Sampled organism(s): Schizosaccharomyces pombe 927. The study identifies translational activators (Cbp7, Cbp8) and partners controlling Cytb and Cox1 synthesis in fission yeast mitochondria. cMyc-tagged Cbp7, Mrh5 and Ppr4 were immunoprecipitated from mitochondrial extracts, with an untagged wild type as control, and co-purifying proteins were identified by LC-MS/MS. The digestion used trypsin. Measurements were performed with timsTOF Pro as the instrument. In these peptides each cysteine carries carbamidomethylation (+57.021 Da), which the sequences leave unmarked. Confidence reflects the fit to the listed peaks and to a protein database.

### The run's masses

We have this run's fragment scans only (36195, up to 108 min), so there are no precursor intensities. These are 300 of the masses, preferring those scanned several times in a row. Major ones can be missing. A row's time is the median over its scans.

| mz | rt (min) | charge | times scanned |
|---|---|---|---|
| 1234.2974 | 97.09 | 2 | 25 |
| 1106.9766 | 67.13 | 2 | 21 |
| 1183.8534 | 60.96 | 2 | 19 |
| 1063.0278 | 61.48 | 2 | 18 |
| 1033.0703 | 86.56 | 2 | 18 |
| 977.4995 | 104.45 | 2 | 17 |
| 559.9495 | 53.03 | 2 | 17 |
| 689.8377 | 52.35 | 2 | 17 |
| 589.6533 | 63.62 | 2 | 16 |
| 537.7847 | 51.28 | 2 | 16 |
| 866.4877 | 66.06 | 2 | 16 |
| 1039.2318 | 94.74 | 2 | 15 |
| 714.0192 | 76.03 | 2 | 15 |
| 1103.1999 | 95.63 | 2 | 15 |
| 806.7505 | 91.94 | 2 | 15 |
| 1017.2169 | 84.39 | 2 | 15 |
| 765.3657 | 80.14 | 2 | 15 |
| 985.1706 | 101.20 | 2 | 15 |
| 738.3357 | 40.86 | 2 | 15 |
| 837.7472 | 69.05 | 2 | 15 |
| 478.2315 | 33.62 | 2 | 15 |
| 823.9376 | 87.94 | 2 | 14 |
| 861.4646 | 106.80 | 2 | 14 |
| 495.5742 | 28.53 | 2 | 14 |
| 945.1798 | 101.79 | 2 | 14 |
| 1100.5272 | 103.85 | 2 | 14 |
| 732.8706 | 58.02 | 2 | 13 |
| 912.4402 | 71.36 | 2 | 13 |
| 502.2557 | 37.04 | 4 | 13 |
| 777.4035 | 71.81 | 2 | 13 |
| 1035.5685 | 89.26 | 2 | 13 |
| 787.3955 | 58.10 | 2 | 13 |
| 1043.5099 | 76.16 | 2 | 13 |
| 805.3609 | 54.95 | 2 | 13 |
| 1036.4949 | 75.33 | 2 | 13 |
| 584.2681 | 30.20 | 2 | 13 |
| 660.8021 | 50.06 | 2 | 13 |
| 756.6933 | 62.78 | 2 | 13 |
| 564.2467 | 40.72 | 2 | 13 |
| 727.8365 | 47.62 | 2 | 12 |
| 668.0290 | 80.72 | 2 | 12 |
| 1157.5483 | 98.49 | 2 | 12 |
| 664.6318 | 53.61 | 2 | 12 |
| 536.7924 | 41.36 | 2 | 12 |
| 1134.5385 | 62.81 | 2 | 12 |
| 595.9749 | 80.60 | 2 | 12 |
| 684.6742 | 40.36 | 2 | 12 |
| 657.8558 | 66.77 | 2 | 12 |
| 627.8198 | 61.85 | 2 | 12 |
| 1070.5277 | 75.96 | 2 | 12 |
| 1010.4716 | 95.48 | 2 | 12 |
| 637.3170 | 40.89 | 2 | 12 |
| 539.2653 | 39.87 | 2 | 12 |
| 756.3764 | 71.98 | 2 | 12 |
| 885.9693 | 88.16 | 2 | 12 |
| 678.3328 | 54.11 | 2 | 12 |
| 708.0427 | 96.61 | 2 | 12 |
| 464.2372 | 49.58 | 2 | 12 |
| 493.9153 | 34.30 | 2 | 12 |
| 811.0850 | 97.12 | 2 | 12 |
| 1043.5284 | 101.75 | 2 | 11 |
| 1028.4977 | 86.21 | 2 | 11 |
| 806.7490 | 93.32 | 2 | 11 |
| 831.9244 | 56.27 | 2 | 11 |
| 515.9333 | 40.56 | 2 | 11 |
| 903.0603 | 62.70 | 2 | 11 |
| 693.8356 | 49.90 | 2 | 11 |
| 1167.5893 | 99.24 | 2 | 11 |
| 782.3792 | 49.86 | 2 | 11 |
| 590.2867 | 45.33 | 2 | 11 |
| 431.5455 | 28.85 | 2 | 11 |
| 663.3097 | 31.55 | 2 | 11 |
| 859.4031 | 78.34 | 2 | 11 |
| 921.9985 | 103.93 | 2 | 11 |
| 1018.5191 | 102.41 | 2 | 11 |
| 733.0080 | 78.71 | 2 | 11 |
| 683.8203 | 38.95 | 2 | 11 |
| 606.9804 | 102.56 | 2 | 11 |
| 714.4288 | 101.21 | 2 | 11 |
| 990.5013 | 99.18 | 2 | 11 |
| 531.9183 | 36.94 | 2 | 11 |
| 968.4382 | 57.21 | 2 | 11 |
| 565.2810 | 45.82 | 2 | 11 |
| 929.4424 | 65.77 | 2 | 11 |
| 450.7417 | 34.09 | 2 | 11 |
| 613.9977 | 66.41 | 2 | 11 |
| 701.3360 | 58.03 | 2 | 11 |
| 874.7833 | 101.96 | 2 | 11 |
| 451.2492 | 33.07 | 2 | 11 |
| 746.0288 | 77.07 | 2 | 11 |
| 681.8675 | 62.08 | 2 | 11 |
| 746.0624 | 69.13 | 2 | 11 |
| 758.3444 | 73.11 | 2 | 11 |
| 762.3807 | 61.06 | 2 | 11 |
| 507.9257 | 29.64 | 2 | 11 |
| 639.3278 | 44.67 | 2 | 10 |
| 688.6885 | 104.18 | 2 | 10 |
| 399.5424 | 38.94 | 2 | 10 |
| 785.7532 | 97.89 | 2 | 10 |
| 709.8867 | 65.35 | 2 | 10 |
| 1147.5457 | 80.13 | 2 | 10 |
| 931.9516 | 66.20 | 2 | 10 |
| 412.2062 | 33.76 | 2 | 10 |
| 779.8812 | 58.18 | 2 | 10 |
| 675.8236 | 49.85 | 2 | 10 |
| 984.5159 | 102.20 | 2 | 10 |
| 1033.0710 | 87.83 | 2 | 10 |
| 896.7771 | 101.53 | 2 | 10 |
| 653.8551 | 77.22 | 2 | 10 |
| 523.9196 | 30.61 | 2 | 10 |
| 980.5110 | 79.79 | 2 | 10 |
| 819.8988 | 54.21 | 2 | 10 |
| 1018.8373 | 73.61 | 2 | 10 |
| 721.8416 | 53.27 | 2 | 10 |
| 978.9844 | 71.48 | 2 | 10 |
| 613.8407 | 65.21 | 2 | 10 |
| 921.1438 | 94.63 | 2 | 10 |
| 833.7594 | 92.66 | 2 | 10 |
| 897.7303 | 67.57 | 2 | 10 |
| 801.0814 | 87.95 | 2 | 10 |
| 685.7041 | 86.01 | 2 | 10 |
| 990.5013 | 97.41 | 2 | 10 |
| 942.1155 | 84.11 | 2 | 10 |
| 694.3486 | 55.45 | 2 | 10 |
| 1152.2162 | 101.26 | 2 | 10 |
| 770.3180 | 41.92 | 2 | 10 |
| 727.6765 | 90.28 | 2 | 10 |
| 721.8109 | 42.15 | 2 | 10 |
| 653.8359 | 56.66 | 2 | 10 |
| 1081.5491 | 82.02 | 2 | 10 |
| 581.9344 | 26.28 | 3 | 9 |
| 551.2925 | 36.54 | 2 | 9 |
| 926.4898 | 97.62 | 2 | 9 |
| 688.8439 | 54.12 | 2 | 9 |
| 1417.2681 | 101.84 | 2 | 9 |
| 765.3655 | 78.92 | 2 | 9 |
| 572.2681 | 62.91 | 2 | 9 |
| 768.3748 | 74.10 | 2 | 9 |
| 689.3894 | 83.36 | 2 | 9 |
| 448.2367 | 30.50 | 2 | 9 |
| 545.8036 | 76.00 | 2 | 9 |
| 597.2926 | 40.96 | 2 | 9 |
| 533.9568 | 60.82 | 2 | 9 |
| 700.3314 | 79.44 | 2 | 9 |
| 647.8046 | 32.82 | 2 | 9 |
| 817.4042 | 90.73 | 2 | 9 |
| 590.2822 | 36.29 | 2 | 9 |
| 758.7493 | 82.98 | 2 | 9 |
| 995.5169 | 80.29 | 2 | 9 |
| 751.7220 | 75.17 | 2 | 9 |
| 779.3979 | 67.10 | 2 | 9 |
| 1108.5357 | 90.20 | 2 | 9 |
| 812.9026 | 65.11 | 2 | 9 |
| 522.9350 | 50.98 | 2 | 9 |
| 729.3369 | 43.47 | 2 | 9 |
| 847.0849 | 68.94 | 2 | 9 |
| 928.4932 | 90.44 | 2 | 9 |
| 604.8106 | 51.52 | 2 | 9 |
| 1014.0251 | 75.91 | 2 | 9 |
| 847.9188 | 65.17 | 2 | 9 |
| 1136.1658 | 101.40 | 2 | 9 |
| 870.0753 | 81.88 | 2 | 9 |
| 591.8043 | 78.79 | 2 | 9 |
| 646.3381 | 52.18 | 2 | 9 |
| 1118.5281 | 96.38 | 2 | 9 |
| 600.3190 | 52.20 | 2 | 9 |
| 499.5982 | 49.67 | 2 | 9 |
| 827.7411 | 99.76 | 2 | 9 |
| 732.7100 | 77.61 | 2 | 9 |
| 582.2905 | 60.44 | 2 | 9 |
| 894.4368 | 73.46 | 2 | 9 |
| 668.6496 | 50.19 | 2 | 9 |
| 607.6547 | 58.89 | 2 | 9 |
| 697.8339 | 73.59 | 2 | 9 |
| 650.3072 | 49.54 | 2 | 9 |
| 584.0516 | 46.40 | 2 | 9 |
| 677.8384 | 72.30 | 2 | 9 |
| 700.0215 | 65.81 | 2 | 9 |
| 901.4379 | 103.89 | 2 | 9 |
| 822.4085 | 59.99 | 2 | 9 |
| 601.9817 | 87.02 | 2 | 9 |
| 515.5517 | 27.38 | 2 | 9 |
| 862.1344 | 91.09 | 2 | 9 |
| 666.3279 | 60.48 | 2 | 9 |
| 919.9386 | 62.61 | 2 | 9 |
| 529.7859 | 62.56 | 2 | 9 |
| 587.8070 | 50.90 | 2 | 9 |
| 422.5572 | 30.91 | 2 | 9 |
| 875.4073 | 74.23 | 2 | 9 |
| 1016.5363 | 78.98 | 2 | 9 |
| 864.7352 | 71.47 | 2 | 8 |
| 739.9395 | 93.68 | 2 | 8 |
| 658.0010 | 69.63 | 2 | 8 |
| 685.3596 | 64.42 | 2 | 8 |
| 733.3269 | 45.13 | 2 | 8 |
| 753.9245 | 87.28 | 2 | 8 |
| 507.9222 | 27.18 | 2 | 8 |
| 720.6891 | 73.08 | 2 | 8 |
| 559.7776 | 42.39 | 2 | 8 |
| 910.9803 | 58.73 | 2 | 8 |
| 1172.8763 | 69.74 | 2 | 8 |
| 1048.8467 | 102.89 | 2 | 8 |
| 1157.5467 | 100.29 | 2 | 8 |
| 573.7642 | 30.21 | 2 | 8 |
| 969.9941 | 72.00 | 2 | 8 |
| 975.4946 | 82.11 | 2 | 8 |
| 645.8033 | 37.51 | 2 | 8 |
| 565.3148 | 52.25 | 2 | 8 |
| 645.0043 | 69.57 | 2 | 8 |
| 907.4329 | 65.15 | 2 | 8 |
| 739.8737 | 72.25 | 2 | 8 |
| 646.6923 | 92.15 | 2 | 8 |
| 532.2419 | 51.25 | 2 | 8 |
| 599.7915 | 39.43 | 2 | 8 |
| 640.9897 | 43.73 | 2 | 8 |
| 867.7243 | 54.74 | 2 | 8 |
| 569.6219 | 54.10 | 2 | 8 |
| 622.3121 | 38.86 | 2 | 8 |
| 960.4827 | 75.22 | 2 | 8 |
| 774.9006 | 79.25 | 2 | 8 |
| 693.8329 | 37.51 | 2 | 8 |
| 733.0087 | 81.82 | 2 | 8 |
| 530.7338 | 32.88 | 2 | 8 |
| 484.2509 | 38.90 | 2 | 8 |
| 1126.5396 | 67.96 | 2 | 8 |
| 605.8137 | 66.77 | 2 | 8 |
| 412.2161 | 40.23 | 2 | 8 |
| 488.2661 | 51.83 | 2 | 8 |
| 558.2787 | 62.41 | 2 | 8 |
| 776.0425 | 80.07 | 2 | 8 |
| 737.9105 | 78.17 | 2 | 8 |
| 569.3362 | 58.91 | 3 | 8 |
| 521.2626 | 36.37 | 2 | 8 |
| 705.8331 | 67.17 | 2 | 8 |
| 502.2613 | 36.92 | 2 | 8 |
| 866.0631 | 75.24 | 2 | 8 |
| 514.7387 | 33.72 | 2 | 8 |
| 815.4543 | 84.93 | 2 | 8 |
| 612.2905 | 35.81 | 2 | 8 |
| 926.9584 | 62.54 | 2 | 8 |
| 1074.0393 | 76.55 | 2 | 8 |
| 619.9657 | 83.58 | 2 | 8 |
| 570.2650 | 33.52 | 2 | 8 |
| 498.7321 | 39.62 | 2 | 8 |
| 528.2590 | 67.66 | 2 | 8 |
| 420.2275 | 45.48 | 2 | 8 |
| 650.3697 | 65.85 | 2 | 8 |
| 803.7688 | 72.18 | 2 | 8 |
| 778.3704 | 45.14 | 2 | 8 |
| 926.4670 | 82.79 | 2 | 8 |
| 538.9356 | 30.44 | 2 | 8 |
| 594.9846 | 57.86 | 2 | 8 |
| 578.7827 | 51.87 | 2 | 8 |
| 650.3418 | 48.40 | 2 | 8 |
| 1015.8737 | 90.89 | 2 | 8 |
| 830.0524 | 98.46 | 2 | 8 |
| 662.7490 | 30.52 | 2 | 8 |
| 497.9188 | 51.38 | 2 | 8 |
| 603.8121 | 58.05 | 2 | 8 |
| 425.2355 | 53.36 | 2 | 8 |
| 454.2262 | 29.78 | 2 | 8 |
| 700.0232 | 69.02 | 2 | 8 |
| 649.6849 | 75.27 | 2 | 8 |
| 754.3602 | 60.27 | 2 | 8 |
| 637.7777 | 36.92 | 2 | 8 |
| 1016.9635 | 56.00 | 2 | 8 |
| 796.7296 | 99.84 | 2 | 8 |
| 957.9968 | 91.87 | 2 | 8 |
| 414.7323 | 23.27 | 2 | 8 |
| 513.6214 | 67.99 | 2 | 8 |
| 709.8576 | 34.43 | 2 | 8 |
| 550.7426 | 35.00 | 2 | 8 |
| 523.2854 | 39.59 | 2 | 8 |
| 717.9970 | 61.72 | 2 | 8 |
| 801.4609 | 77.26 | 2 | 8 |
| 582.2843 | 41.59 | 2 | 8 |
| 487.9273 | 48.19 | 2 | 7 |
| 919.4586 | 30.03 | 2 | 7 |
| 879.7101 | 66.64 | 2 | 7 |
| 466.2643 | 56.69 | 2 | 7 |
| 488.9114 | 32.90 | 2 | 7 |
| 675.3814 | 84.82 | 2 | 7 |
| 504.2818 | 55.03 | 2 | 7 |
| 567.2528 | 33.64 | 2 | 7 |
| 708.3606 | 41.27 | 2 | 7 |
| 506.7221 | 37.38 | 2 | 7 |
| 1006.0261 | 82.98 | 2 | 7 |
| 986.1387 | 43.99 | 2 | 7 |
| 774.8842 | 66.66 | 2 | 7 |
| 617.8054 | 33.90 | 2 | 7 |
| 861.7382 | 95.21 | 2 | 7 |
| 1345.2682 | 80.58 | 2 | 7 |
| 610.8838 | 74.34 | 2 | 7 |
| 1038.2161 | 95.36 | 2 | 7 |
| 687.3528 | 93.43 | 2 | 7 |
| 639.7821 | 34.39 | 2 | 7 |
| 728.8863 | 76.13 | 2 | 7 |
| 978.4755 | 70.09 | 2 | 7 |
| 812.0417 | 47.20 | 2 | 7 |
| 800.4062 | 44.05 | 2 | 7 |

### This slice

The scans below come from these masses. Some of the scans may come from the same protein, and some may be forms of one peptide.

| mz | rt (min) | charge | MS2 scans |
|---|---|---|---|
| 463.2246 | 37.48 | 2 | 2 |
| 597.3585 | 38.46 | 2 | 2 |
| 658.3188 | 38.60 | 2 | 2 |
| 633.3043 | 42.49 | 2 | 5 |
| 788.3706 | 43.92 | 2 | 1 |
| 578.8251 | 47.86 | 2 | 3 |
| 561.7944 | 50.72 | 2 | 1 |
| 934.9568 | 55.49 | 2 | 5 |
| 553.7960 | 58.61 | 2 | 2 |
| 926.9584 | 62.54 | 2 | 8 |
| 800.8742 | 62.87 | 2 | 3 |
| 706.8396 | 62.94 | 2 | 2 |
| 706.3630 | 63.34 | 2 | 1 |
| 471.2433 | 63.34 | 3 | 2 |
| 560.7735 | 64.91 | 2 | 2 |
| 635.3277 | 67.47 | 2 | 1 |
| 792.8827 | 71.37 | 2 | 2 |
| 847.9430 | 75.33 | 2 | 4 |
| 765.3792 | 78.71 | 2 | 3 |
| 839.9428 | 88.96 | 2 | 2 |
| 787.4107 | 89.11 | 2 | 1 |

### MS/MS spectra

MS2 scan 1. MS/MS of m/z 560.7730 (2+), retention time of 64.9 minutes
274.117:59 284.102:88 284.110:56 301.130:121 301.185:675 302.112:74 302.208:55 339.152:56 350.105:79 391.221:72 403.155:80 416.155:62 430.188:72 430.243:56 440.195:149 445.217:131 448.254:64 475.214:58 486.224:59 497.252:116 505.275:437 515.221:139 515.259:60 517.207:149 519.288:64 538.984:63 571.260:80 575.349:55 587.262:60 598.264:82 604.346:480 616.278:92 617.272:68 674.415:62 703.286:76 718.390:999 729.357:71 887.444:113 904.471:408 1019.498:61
Assignment: TDWNVGFPGK [high]
Protein: Uncharacterized J domain-containing protein C63.03 (SPCC63.03, Q9Y7T0)
Peak assignments:
y3 301.19
y4 448.25
y5 505.28
y6 604.35
y7 718.39
y8 904.47
y9 1019.50
b3 403.16
b4 517.21
b5 616.28
y4-H2O 430.24
y8-NH3 887.44
b5-H2O 598.26
int. DW-CO 274.12
int. WN 301.13
int. DW 302.11
int. DWN 416.16

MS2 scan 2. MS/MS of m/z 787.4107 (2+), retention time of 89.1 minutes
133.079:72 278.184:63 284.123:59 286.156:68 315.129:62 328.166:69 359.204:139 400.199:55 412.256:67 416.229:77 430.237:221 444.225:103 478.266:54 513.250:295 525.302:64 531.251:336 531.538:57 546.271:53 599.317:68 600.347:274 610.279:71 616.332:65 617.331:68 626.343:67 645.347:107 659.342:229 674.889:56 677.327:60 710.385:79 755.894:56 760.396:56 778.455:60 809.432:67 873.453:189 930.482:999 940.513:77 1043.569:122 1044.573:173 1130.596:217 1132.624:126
Assignment: TGVWSLGSWGIASPR [high]
Protein: Uncharacterized J domain-containing protein C63.03 (SPCC63.03, Q9Y7T0)
Peak assignments:
y3 359.20
y4 430.24
y6 600.35
y8 873.45
y9 930.48
y10 1043.57
y11 1130.60
b4 444.23
b5 531.25
b5-H2O 513.25
a4 416.23
int. VW 286.16

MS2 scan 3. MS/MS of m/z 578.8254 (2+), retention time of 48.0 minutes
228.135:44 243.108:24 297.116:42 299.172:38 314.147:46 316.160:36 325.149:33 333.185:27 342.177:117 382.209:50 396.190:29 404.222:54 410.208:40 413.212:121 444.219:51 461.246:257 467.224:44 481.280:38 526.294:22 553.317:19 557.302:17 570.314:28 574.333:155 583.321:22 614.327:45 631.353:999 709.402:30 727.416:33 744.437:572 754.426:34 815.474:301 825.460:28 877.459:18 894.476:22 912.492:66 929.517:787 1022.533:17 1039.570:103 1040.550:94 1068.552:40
Assignment: VQNALGLGAGTR [high]
Protein: Uncharacterized J domain-containing protein C63.03 (SPCC63.03, Q9Y7T0)
Peak assignments:
y3 333.19
y4 404.22
y5 461.25
y6 574.33
y7 631.35
y8 744.44
y9 815.47
y10 929.52
b2 228.14
b3 342.18
b4 413.21
b5 526.29
b6 583.32
y3-NH3 316.16
y5-NH3 444.22
y6-NH3 557.30
y7-NH3 614.33
y8-NH3 727.42
y10-NH3 912.49
y11-H2O 1039.57
y11-NH3 1040.55
b3-NH3 325.15
b4-NH3 396.19
precursor-NH3(2+) 570.31
int. QN 243.11
int. NAL 299.17
int. QNA 314.15

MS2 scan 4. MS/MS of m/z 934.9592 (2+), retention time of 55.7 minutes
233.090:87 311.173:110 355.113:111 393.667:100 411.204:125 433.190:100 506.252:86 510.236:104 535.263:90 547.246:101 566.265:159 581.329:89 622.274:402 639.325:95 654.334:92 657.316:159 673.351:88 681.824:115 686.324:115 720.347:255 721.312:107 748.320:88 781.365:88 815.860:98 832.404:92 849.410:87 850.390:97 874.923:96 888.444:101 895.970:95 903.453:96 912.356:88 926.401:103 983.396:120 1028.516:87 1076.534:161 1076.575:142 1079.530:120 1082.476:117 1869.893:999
Assignment: LGTSM(+15.99)STVGGLQVSGDTSR [low]
Protein: Uncharacterized J domain-containing protein C63.03 (SPCC63.03, Q9Y7T0), if the peptide is right
Peak assignments:
y6 622.27
y8 849.41
y11 1076.53
b9 850.39
y14-H2O(2+) 673.35

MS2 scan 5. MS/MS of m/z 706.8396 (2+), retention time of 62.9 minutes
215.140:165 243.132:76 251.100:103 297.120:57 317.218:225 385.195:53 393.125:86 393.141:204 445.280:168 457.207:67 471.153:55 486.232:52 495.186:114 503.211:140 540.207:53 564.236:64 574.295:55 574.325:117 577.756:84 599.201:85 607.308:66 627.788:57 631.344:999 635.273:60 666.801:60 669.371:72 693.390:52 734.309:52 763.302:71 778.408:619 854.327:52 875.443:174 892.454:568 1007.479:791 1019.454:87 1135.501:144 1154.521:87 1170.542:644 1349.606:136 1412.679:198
Assignment: EIYDNFGEQGLK [high]
Protein: Uncharacterized J domain-containing protein C63.03 (SPCC63.03, Q9Y7T0)
Peak assignments:
y3 317.22
y4 445.28
y5 574.33
y6 631.34
y7 778.41
y8 892.45
y9 1007.48
y10 1170.54
b2 243.13
b5 635.27
y8-NH3 875.44
b4-H2O 503.21
a2 215.14
precursor 1412.68
int. YDN 393.14
int. YDNF 540.21

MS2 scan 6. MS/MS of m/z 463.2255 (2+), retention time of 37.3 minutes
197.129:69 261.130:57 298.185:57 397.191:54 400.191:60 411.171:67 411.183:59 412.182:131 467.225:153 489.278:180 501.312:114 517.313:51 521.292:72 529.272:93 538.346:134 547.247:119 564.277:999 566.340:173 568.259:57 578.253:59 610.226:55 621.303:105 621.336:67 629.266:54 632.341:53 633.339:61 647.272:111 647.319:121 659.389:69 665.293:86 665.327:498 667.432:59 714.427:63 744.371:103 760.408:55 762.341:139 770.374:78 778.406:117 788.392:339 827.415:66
Assignment: M(+15.99)LTPYER [high]
Protein: Uncharacterized J domain-containing protein C63.03 (SPCC63.03, Q9Y7T0)
Peak assignments:
y3 467.23
y4 564.28
y5 665.33
y6 778.41
b2 261.13
y4-NH3 547.25
y5-H2O 647.32
y6-H2O 760.41
b2-CH4SO 197.13

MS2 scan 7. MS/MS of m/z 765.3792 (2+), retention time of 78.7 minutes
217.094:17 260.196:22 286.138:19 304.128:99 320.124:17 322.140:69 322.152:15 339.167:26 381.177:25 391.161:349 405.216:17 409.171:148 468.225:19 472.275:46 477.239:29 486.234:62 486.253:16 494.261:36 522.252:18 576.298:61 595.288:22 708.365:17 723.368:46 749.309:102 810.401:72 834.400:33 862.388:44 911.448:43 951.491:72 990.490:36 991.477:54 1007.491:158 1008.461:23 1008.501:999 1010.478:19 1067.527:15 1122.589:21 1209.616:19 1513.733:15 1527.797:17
Assignment: SSFSIPTSFSNDLK [high]
Protein: Uncharacterized J domain-containing protein C63.03 (SPCC63.03, Q9Y7T0)
Peak assignments:
y2 260.20
y5 576.30
y6 723.37
y7 810.40
y8 911.45
y9 1008.50
b3 322.14
b4 409.17
b5 522.25
y9-H2O 990.49
y9-NH3 991.48
b3-H2O 304.13
b4-H2O 391.16
a4 381.18
a5 494.26
int. PTS 286.14

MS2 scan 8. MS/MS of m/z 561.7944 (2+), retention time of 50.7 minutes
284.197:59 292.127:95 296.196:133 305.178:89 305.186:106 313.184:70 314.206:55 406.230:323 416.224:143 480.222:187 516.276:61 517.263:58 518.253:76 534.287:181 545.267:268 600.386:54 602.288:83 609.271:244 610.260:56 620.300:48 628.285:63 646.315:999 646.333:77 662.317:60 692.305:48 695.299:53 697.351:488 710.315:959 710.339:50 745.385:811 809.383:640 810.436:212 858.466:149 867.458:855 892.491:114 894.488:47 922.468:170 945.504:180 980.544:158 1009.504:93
Assignment: LSIVTEASM(+15.99)R [high]
Protein: Uncharacterized J domain-containing protein C63.03 (SPCC63.03, Q9Y7T0)
Peak assignments:
y4 480.22
y5 609.27
y6 710.32
y7 809.38
y8 922.47
y9 1009.50
b3 314.21
y4-CH4SO 416.22
y5-CH4SO 545.27
y6-CH4SO 646.32
y6-H2O 692.31
y7-CH4SO 745.39
y8-CH4SO 858.47
y9-CH4SO 945.50
b3-H2O 296.20
Probable co-eluting peptide: AALGLYQTTGK, charge 2, m/z 561.81; its peaks: y4 406.23, y5 534.29, y6 697.35, y7 810.44, y8 867.46, y9 980.54

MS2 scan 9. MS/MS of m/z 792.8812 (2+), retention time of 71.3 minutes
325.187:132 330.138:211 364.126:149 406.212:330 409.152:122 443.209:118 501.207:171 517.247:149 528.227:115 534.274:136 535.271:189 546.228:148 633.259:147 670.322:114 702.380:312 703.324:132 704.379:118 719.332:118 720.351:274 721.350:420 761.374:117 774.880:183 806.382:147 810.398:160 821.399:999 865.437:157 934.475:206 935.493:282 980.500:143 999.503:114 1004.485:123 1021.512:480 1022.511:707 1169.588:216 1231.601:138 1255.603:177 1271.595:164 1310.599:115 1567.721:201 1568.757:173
Assignment: GANSSFSLTWQQMK [high]
Protein: Uncharacterized J domain-containing protein C63.03 (SPCC63.03, Q9Y7T0)
Peak assignments:
y3 406.21
y4 534.27
y5 720.35
y6 821.40
y7 934.48
y8 1021.51
y10 1255.60
b4 330.14
y4-NH3 517.25
y5-NH3 703.32
y8-NH3 1004.49
b6-H2O 546.23
b7-H2O 633.26

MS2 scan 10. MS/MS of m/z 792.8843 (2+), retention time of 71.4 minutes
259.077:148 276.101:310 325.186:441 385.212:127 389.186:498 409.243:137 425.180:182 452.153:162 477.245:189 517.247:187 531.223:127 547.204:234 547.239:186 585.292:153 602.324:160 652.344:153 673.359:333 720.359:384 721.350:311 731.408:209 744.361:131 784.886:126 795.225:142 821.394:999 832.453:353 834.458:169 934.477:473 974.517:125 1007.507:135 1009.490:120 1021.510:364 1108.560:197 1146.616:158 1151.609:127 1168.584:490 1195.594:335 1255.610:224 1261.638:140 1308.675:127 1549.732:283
Same precursor as scan 9 and at about the same time. Recurring here: scan 9's y6, y7, y8 and y10.
Assignment: GANSSFSLTWQQMK [fairly high]
Protein: Uncharacterized J domain-containing protein C63.03 (SPCC63.03, Q9Y7T0)
Peak assignments:
y6 821.39
y7 934.48
y8 1021.51
y9 1168.58
y10 1255.61
y3-NH3 389.19
y4-NH3 517.25

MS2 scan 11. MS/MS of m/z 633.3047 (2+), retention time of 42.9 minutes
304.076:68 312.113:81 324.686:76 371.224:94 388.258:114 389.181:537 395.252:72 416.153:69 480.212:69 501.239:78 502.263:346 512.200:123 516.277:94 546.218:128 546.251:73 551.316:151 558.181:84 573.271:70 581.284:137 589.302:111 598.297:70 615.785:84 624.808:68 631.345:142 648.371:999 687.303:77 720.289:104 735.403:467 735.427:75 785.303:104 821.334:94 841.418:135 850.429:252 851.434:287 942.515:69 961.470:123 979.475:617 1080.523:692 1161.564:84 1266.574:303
Assignment: NATEDSPYQIK [high]
Protein: Uncharacterized J domain-containing protein C63.03 (SPCC63.03, Q9Y7T0)
Peak assignments:
y3 388.26
y4 551.32
y5 648.37
y5(2+) 324.69
y6 735.40
y7 850.43
y8 979.48
y9 1080.52
y3-NH3 371.22
y5-NH3 631.35
y8-H2O 961.47
int. PYQ 389.18
int. PYQI 502.26

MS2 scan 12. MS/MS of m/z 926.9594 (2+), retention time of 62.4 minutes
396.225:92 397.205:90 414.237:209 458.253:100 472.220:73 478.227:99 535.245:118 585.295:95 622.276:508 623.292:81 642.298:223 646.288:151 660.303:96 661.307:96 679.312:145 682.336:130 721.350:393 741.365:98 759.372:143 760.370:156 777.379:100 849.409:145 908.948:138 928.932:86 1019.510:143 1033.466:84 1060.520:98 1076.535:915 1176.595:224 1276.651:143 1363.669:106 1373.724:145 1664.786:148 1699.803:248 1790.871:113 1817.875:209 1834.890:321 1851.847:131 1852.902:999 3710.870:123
Assignment: LGTSMSTVGGLQVSGDTSR [high]
Protein: Uncharacterized J domain-containing protein C63.03 (SPCC63.03, Q9Y7T0)
Peak assignments:
y4 478.23
y5 535.25
y6 622.28
y7 721.35
y8 849.41
y10 1019.51
y11 1076.54
y13 1276.65
y14 1363.67
y14(2+) 682.34
b8 777.38
y17-H2O 1664.79
b5-H2O 472.22
b7-H2O 660.30
b8-H2O 759.37
precursor 1852.90

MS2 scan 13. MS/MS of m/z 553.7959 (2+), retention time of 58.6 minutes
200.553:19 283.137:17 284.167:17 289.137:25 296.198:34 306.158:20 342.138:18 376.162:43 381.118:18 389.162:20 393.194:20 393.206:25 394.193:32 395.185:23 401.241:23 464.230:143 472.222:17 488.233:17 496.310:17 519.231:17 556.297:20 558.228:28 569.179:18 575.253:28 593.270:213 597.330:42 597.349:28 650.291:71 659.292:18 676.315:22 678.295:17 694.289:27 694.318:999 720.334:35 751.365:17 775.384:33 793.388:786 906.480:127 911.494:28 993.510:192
Against scan 8, the neutral mass is about 16.00 Da lighter. Shifted by that mass: that scan's y4 to 464.23, y5 to 593.27, y6 to 694.32, y7 to 793.39, y8 to 906.48.
Assignment: LSIVTEASMR [high]
Protein: Uncharacterized J domain-containing protein C63.03 (SPCC63.03, Q9Y7T0)
Peak assignments:
y2 306.16
y3 393.19
y4 464.23
y5 593.27
y6 694.32
y7 793.39
y8 906.48
y9 993.51
y2-NH3 289.14
y3-NH3 376.16
y5-H2O 575.25
y6-H2O 676.32
y7-H2O 775.38
b3-H2O 296.20
b5-H2O 496.31
int. SIVT 401.24

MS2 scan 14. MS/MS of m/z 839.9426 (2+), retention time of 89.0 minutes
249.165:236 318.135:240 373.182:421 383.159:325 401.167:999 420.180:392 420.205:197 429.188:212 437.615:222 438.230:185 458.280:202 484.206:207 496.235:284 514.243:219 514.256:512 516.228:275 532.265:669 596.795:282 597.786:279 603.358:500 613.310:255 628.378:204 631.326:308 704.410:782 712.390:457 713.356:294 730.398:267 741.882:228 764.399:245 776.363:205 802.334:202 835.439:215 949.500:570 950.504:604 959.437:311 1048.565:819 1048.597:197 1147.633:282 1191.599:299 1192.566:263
Assignment: SETTIVVNMTPLFAR [high]
Protein: Uncharacterized J domain-containing protein C63.03 (SPCC63.03, Q9Y7T0)
Peak assignments:
y5 603.36
y6 704.41
y7 835.44
y8 949.50
y9 1048.57
y10 1147.63
b3 318.14
b5 532.27
b6 631.33
b7 730.40
b4-H2O 401.17
b5-H2O 514.26
b6-H2O 613.31
b7-H2O 712.39
y8 13C 950.50

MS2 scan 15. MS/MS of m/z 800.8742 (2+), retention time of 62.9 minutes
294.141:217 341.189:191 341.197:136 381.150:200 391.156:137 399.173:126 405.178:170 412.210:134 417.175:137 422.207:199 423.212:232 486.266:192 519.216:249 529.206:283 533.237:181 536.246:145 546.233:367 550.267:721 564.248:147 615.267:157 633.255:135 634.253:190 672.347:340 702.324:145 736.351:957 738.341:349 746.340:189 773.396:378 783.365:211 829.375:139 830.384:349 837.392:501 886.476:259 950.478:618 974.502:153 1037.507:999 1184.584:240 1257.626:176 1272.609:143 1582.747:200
Relative to scan 10, the neutral mass is about 15.98 Da heavier. Shifted by that mass: scan 10's y6 to 837.39, y7 to 950.48, y8 to 1037.51, y9 to 1184.58.
Assignment: GANSSFSLTWQQM(+15.99)K [high]
Protein: Uncharacterized J domain-containing protein C63.03 (SPCC63.03, Q9Y7T0)
Peak assignments:
y3 422.21
y4 550.27
y5 736.35
y6 837.39
y7 950.48
y8 1037.51
y9 1184.58
b5 417.18
b6 564.25
y3-NH3 405.18
y4-CH4SO 486.27
y4-NH3 533.24
y5-CH4SO 672.35
y6-CH4SO 773.40
y7-CH4SO 886.48
b6-H2O 546.23
b7-H2O 633.26
b7-NH3 634.25
b8-H2O 746.34
a6 536.25

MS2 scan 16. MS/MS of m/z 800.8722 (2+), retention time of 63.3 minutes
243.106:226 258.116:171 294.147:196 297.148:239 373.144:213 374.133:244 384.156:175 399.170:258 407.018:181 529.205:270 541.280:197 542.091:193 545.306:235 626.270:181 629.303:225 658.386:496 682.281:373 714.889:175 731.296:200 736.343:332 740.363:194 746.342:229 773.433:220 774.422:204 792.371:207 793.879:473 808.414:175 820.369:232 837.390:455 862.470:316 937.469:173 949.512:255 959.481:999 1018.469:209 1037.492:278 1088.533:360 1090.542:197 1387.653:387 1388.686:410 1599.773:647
The same precursor as scan 15 and at about the same time. The peaks in common include that scan's y5, y6 and y8.
Assignment: GANSSFSLTWQQM(+15.99)K [fairly high]
Protein: Uncharacterized J domain-containing protein C63.03 (SPCC63.03, Q9Y7T0)
Peak assignments:
y2 294.15
y5 736.34
y6 837.39
y8 1037.49
b3 243.11
y6-NH3 820.37
b8-H2O 746.34
precursor-NH3(2+) 792.37

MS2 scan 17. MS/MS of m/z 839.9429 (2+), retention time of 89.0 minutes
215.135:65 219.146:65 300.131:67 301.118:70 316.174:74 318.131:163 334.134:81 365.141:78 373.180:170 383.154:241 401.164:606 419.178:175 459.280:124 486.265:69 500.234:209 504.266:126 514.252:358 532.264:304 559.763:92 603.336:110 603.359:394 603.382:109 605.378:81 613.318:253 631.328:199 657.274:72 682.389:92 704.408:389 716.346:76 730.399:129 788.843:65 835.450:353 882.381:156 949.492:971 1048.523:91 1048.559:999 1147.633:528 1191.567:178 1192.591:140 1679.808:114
The same precursor as scan 14 and at about the same time. The peaks in common include scan 14's b6, b7, y5, y6, y7, y8, y9 and y10.
Assignment: SETTIVVNMTPLFAR [high]
Protein: Uncharacterized J domain-containing protein C63.03 (SPCC63.03, Q9Y7T0)
Peak assignments:
y5 603.36
y6 704.41
y7 835.45
y8 949.49
y9 1048.56
y10 1147.63
b3 318.13
b4 419.18
b5 532.26
b6 631.33
b7 730.40
b4-H2O 401.16
b5-H2O 514.25
b6-H2O 613.32
a5 504.27
a6 603.34

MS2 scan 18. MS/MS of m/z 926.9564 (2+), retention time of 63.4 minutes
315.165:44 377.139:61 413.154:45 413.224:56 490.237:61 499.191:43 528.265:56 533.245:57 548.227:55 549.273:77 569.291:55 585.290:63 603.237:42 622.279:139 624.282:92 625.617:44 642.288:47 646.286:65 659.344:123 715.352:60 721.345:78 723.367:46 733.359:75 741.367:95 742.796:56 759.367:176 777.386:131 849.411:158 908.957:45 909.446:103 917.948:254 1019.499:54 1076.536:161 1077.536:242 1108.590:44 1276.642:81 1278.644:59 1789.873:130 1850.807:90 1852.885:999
Same precursor as scan 12. Recurring here: scan 12's b8, y6, y7, y8, y10, y11 and y13.
Assignment: LGTSMSTVGGLQVSGDTSR [fairly high]
Protein: Uncharacterized J domain-containing protein C63.03 (SPCC63.03, Q9Y7T0)
Peak assignments:
y6 622.28
y7 721.35
y8 849.41
y10 1019.50
y11 1076.54
y13 1276.64
b5 490.24
b8 777.39
b8-H2O 759.37
precursor-H2O(2+) 917.95
int. QVS 315.17

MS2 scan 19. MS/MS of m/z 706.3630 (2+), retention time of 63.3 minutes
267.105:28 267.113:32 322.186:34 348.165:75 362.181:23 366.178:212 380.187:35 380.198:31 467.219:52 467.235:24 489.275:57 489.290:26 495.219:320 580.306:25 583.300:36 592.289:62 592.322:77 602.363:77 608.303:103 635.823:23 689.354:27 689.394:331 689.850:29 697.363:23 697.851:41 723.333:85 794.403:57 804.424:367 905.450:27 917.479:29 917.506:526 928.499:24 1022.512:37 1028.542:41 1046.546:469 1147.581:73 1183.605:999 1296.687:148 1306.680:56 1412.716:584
Assignment: DIHEIDSLVQSR [high]
Protein: Uncharacterized J domain-containing protein C63.03 (SPCC63.03, Q9Y7T0)
Peak assignments:
y4 489.28
y5 602.36
y6 689.39
y7 804.42
y8 917.51
y9 1046.55
y10 1183.61
y11 1296.69
b3 366.18
b4 495.22
b5 608.30
b6 723.33
b9 1022.51
y9-H2O 1028.54
y10-H2O(2+) 583.30
b3-H2O 348.17
a5 580.31
precursor-H2O(2+) 697.36
precursor-NH3(2+) 697.85

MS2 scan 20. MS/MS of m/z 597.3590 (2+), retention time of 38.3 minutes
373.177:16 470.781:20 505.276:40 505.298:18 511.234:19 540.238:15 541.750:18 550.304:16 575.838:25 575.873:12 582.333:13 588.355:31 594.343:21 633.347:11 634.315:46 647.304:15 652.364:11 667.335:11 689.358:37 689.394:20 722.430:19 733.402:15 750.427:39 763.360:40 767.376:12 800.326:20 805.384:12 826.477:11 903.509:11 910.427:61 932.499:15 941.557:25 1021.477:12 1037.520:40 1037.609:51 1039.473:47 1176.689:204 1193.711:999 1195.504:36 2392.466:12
Assignment: RPPQATVVIGR [fairly high]
Protein: Uncharacterized J domain-containing protein C63.03 (SPCC63.03, Q9Y7T0)
Peak assignments:
y9(2+) 470.78
y10 1037.61
b5 550.30
b7 750.43
y8-NH3 826.48
b6-H2O 633.35
b7-NH3 733.40
a7 722.43
precursor-H2O(2+) 588.36
precursor 1193.71

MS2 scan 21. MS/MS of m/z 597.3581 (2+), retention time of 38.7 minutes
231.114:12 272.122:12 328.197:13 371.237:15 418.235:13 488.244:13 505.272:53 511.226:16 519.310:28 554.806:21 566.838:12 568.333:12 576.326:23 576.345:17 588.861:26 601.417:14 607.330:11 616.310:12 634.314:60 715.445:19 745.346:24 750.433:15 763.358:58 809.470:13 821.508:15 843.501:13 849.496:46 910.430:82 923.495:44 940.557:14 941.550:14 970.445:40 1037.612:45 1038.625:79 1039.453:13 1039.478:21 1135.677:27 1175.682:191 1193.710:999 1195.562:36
Assignment: RPPQATVVIGR [fairly high]
Protein: Uncharacterized J domain-containing protein C63.03 (SPCC63.03, Q9Y7T0)
Peak assignments:
y7 715.45
y8 843.50
y9 940.56
y10 1037.61
y10(2+) 519.31
b7 750.43
b8 849.50
y3-NH3 328.20
precursor 1193.71

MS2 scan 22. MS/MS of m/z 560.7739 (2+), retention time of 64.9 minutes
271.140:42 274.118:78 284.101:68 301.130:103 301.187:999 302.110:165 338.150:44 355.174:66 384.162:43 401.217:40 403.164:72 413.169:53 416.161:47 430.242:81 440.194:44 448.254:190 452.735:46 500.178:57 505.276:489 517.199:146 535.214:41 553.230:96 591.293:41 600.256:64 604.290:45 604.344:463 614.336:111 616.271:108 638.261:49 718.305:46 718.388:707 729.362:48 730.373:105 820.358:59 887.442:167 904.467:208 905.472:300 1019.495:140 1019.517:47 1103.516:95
Same precursor as scan 1 and at about the same time. The peaks in common include that scan's b5, y3, y4, y5, y6, y7, y8 and y9.
Assignment: TDWNVGFPGK [high]
Protein: Uncharacterized J domain-containing protein C63.03 (SPCC63.03, Q9Y7T0)
Peak assignments:
y3 301.19
y4 448.25
y5 505.28
y6 604.34
y7 718.39
y8 904.47
y8(2+) 452.74
y9 1019.50
b3 403.16
b4 517.20
b5 616.27
b7 820.36
y4-H2O 430.24
y8-NH3 887.44
b4-NH3 500.18
int. NVG 271.14
int. WN 301.13
int. VGFP 401.22

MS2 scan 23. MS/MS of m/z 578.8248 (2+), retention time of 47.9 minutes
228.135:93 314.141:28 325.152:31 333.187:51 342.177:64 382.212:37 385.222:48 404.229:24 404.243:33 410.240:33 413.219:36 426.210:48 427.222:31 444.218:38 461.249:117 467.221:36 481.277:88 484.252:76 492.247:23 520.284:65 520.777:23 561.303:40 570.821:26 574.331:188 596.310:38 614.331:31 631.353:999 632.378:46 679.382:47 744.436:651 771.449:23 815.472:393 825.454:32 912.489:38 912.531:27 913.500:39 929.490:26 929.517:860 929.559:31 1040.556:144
The same precursor as scan 3 and at about the same time. Recurring here: that scan's y3, y4, y5, y6, y7, y8, y9 and y10.
Assignment: VQNALGLGAGTR [high]
Protein: Uncharacterized J domain-containing protein C63.03 (SPCC63.03, Q9Y7T0)
Peak assignments:
y3 333.19
y4 404.23
y5 461.25
y6 574.33
y7 631.35
y8 744.44
y9 815.47
y10 929.52
b2 228.14
b3 342.18
b4 413.22
y5-NH3 444.22
y7-NH3 614.33
y10-NH3 912.49
y11-NH3 1040.56
y11-H2O(2+) 520.28
y11-NH3(2+) 520.78
b3-NH3 325.15
b7-NH3 679.38
a4 385.22
y10-NH3 13C 913.50

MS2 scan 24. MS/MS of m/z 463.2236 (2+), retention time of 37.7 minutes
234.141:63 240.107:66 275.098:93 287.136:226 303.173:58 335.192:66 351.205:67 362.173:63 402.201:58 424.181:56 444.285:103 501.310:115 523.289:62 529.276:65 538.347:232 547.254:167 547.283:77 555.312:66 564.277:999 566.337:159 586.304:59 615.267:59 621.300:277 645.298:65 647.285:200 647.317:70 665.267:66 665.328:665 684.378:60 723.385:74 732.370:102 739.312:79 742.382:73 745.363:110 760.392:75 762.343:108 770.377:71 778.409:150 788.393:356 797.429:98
Same precursor as scan 6 and at about the same time. Recurring here: scan 6's y4, y5 and y6.
Assignment: M(+15.99)LTPYER [fairly high]
Protein: Uncharacterized J domain-containing protein C63.03 (SPCC63.03, Q9Y7T0)
Peak assignments:
y4 564.28
y5 665.33
y6 778.41
b3 362.17
y2-NH3 287.14
y4-NH3 547.25
y5-H2O 647.32
y6-H2O 760.39

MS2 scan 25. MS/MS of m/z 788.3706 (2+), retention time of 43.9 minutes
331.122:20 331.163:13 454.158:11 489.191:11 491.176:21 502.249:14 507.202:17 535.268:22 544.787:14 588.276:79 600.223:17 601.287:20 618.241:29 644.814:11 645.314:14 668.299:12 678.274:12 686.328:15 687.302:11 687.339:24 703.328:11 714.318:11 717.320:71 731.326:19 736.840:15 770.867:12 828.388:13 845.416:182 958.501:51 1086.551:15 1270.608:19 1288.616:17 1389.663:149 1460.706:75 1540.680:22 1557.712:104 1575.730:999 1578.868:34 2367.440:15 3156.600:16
Assignment: DATSDQIKESYYR [high]
Protein: Uncharacterized J domain-containing protein C63.03 (SPCC63.03, Q9Y7T0)
Peak assignments:
y4 588.28
y5 717.32
y6 845.42
y7 958.50
y8 1086.55
y9(2+) 601.29
y10 1288.62
y10(2+) 644.81
y11 1389.66
y12 1460.71
b6 618.24
b7 731.33
y6-NH3 828.39
y8-NH3(2+) 535.27
y10-H2O 1270.61
y11-H2O(2+) 686.33
b6-H2O 600.22
a7 703.33
precursor 1575.73
int. SDQ 331.12
y10(2+) 13C 645.31

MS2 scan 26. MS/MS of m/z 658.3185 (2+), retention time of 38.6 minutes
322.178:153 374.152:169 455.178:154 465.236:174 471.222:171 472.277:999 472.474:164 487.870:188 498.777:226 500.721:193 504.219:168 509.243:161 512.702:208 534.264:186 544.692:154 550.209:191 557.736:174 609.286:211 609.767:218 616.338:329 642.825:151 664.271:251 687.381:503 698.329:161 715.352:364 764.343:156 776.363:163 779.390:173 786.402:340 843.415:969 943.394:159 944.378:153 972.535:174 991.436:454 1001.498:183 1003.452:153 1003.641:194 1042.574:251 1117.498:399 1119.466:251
Assignment: VVNCGANEPDLK [high]
Protein: Uncharacterized J domain-containing protein C63.03 (SPCC63.03, Q9Y7T0)
Peak assignments:
y4 472.28
y6 715.35
y7 786.40
y8 843.42
y9 1003.45
y10 1117.50
y6-NH3 698.33
int. VNC 374.15

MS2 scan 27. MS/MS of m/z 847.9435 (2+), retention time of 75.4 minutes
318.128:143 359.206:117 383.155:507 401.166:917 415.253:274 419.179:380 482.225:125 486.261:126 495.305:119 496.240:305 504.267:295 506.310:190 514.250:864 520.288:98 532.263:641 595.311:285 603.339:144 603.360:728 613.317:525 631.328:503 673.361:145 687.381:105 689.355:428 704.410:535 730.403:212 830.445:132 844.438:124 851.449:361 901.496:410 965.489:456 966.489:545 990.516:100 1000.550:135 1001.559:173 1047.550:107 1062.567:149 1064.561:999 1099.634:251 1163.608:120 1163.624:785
Compared with scan 17, the neutral mass is about 16.00 Da heavier. The peaks in common include that scan's b3, b4, b5, b6, b7, y5 and y6. Moved by the same mass: that scan's y7 to 851.45, y8 to 965.49, y9 to 1064.56, y10 to 1163.62.
Assignment: SETTIVVNM(+15.99)TPLFAR [high]
Protein: Uncharacterized J domain-containing protein C63.03 (SPCC63.03, Q9Y7T0)
Peak assignments:
y4 506.31
y5 603.36
y6 704.41
y7 851.45
y8 965.49
y9 1064.56
y10 1163.62
b3 318.13
b4 419.18
b5 532.26
b6 631.33
b7 730.40
b8 844.44
y6-NH3 687.38
y8-CH4SO 901.50
y9-NH3 1047.55
y10-CH4SO 1099.63
b4-H2O 401.17
b5-H2O 514.25
b6-H2O 613.32
a5 504.27
a6 603.34
int. TTIV 415.25
y8 13C 966.49

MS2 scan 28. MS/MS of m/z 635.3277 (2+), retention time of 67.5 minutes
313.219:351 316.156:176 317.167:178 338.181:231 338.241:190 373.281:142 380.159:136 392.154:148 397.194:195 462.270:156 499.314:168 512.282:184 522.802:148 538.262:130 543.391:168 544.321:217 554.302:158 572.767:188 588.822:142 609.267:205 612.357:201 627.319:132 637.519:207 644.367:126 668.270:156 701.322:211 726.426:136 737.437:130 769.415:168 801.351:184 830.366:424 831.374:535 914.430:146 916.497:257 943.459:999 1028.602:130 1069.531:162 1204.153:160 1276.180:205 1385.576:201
Assignment: GGLVIEYAEYR [high]
Protein: Uncharacterized J domain-containing protein C63.03 (SPCC63.03, Q9Y7T0)
Peak assignments:
y2 338.18
y4 538.26
y5 701.32
y6 830.37
y7 943.46

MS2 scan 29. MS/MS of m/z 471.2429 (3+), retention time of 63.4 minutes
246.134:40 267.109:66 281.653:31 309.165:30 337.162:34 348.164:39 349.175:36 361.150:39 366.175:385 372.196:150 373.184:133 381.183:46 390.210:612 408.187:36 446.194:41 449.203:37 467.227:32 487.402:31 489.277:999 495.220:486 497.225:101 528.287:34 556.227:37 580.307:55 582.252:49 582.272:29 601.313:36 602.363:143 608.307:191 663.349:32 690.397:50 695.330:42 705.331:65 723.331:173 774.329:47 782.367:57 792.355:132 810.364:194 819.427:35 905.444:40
Same neutral mass as scan 19, at another charge and at about the same time. Shared peaks include that scan's b3, b4, b5, b6, y4 and y5.
Assignment: DIHEIDSLVQSR [high]
Protein: Uncharacterized J domain-containing protein C63.03 (SPCC63.03, Q9Y7T0)
Peak assignments:
y3 390.21
y4 489.28
y5 602.36
b3 366.18
b4 495.22
b5 608.31
b6 723.33
b7 810.36
y3-H2O 372.20
y3-NH3 373.18
b3-H2O 348.16
b7-H2O 792.36
b8-H2O 905.44
a4 467.23
a5 580.31
a7 782.37
int. HE 267.11

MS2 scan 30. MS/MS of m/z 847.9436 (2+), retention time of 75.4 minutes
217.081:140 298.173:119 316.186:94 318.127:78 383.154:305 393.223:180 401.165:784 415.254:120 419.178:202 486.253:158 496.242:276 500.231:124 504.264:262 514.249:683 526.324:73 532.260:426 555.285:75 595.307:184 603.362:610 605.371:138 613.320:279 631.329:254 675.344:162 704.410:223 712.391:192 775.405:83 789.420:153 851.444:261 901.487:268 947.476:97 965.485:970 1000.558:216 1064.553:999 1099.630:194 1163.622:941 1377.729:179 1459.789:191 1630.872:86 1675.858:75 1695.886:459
Same precursor as scan 27 and at about the same time. Recurring here: scan 27's b5, b6, y5, y6, y7, y8, y9 and y10.
Assignment: SETTIVVNM(+15.99)TPLFAR [high]
Protein: Uncharacterized J domain-containing protein C63.03 (SPCC63.03, Q9Y7T0)
Peak assignments:
y3 393.22
y5 603.36
y6 704.41
y7 851.44
y8 965.49
y9 1064.55
y10 1163.62
b2 217.08
b3 318.13
b4 419.18
b5 532.26
b6 631.33
y8-CH4SO 901.49
y8-H2O 947.48
y9-CH4SO 1000.56
y10-CH4SO 1099.63
b4-H2O 401.17
b5-H2O 514.25
b6-H2O 613.32
b7-H2O 712.39
a5 504.26
int. TTI-H2O 298.17
int. TTI 316.19
int. TTIV 415.25

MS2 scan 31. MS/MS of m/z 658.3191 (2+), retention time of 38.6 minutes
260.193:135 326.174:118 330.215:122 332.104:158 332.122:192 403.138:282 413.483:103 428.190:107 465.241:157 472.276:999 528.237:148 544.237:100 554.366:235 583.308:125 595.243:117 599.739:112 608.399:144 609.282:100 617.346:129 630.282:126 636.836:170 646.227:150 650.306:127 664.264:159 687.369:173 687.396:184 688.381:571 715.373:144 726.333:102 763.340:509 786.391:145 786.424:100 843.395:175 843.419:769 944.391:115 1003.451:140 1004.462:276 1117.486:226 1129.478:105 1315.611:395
Same precursor as scan 26 and at about the same time. Shared peaks include scan 26's y4, y7, y8, y9 and y10.
Assignment: VVNCGANEPDLK [high]
Protein: Uncharacterized J domain-containing protein C63.03 (SPCC63.03, Q9Y7T0)
Peak assignments:
y2 260.19
y4 472.28
y6 715.37
y7 786.39
y8 843.42
y9 1003.45
y10 1117.49
y5-H2O 583.31
int. NCG 332.10
int. NCGA 403.14

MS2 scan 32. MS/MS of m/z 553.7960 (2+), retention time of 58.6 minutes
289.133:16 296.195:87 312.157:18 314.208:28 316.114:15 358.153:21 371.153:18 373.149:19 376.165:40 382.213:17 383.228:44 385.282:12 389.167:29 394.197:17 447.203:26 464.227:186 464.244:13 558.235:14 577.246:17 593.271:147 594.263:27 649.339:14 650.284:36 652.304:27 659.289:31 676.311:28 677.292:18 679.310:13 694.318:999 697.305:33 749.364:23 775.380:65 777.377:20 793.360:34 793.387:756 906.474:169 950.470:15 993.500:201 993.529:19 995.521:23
The same precursor as scan 13 and at about the same time. Shared peaks include scan 13's y4, y5, y6, y7, y8 and y9.
Assignment: LSIVTEASMR [high]
Protein: Uncharacterized J domain-containing protein C63.03 (SPCC63.03, Q9Y7T0)
Peak assignments:
y4 464.23
y5 593.27
y6 694.32
y7 793.39
y8 906.47
y9 993.50
b3 314.21
y2-NH3 289.13
y3-NH3 376.17
y4-NH3 447.20
y6-H2O 676.31
y6-NH3 677.29
y7-H2O 775.38
b3-H2O 296.20
int. TEAS 389.17

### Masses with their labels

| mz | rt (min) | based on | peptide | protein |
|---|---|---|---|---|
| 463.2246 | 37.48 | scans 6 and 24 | M(+15.99)LTPYER | SPCC63.03 |
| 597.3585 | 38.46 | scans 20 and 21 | RPPQATVVIGR | SPCC63.03 |
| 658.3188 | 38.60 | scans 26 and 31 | VVNCGANEPDLK | SPCC63.03 |
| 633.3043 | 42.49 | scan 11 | NATEDSPYQIK | SPCC63.03 |
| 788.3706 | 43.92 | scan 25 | DATSDQIKESYYR | SPCC63.03 |
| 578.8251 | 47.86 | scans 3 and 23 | VQNALGLGAGTR | SPCC63.03 |
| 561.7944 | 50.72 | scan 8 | LSIVTEASM(+15.99)R | SPCC63.03 |
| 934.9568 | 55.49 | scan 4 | LGTSM(+15.99)STVGGLQVSGDTSR (uncertain) | SPCC63.03, if the peptide is right |
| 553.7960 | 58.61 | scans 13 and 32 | LSIVTEASMR | SPCC63.03 |
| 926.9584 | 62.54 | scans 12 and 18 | LGTSMSTVGGLQVSGDTSR | SPCC63.03 |
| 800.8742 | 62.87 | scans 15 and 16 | GANSSFSLTWQQM(+15.99)K | SPCC63.03 |
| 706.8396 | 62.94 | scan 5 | EIYDNFGEQGLK | SPCC63.03 |
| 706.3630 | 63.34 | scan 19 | DIHEIDSLVQSR | SPCC63.03 |
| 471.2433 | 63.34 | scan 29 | DIHEIDSLVQSR | SPCC63.03 |
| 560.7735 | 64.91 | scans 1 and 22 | TDWNVGFPGK | SPCC63.03 |
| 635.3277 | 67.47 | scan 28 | GGLVIEYAEYR | SPCC63.03 |
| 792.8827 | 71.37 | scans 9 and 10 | GANSSFSLTWQQMK | SPCC63.03 |
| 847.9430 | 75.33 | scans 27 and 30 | SETTIVVNM(+15.99)TPLFAR | SPCC63.03 |
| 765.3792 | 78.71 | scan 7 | SSFSIPTSFSNDLK | SPCC63.03 |
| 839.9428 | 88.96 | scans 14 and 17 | SETTIVVNMTPLFAR | SPCC63.03 |
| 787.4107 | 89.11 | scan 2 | TGVWSLGSWGIASPR | SPCC63.03 |

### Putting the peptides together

- Scans 1, 2, 3, 5, 6, 7, 8, 9, 10, 11, 12, 13, 14, 15, 16, 17, 18, 19, 20, 21, 22, 23, 24, 25, 26, 27, 28, 29, 30, 31 and 32: 16 peptides of Uncharacterized J domain-containing protein C63.03 (SPCC63.03, Q9Y7T0). These scans cover residues 18-30, 69-90, 107-133, 137-155, 168-181, 214-223, 283-293, 307-335, 368-397 and 517-539 of its 612 residues. Scan 4 may belong here too.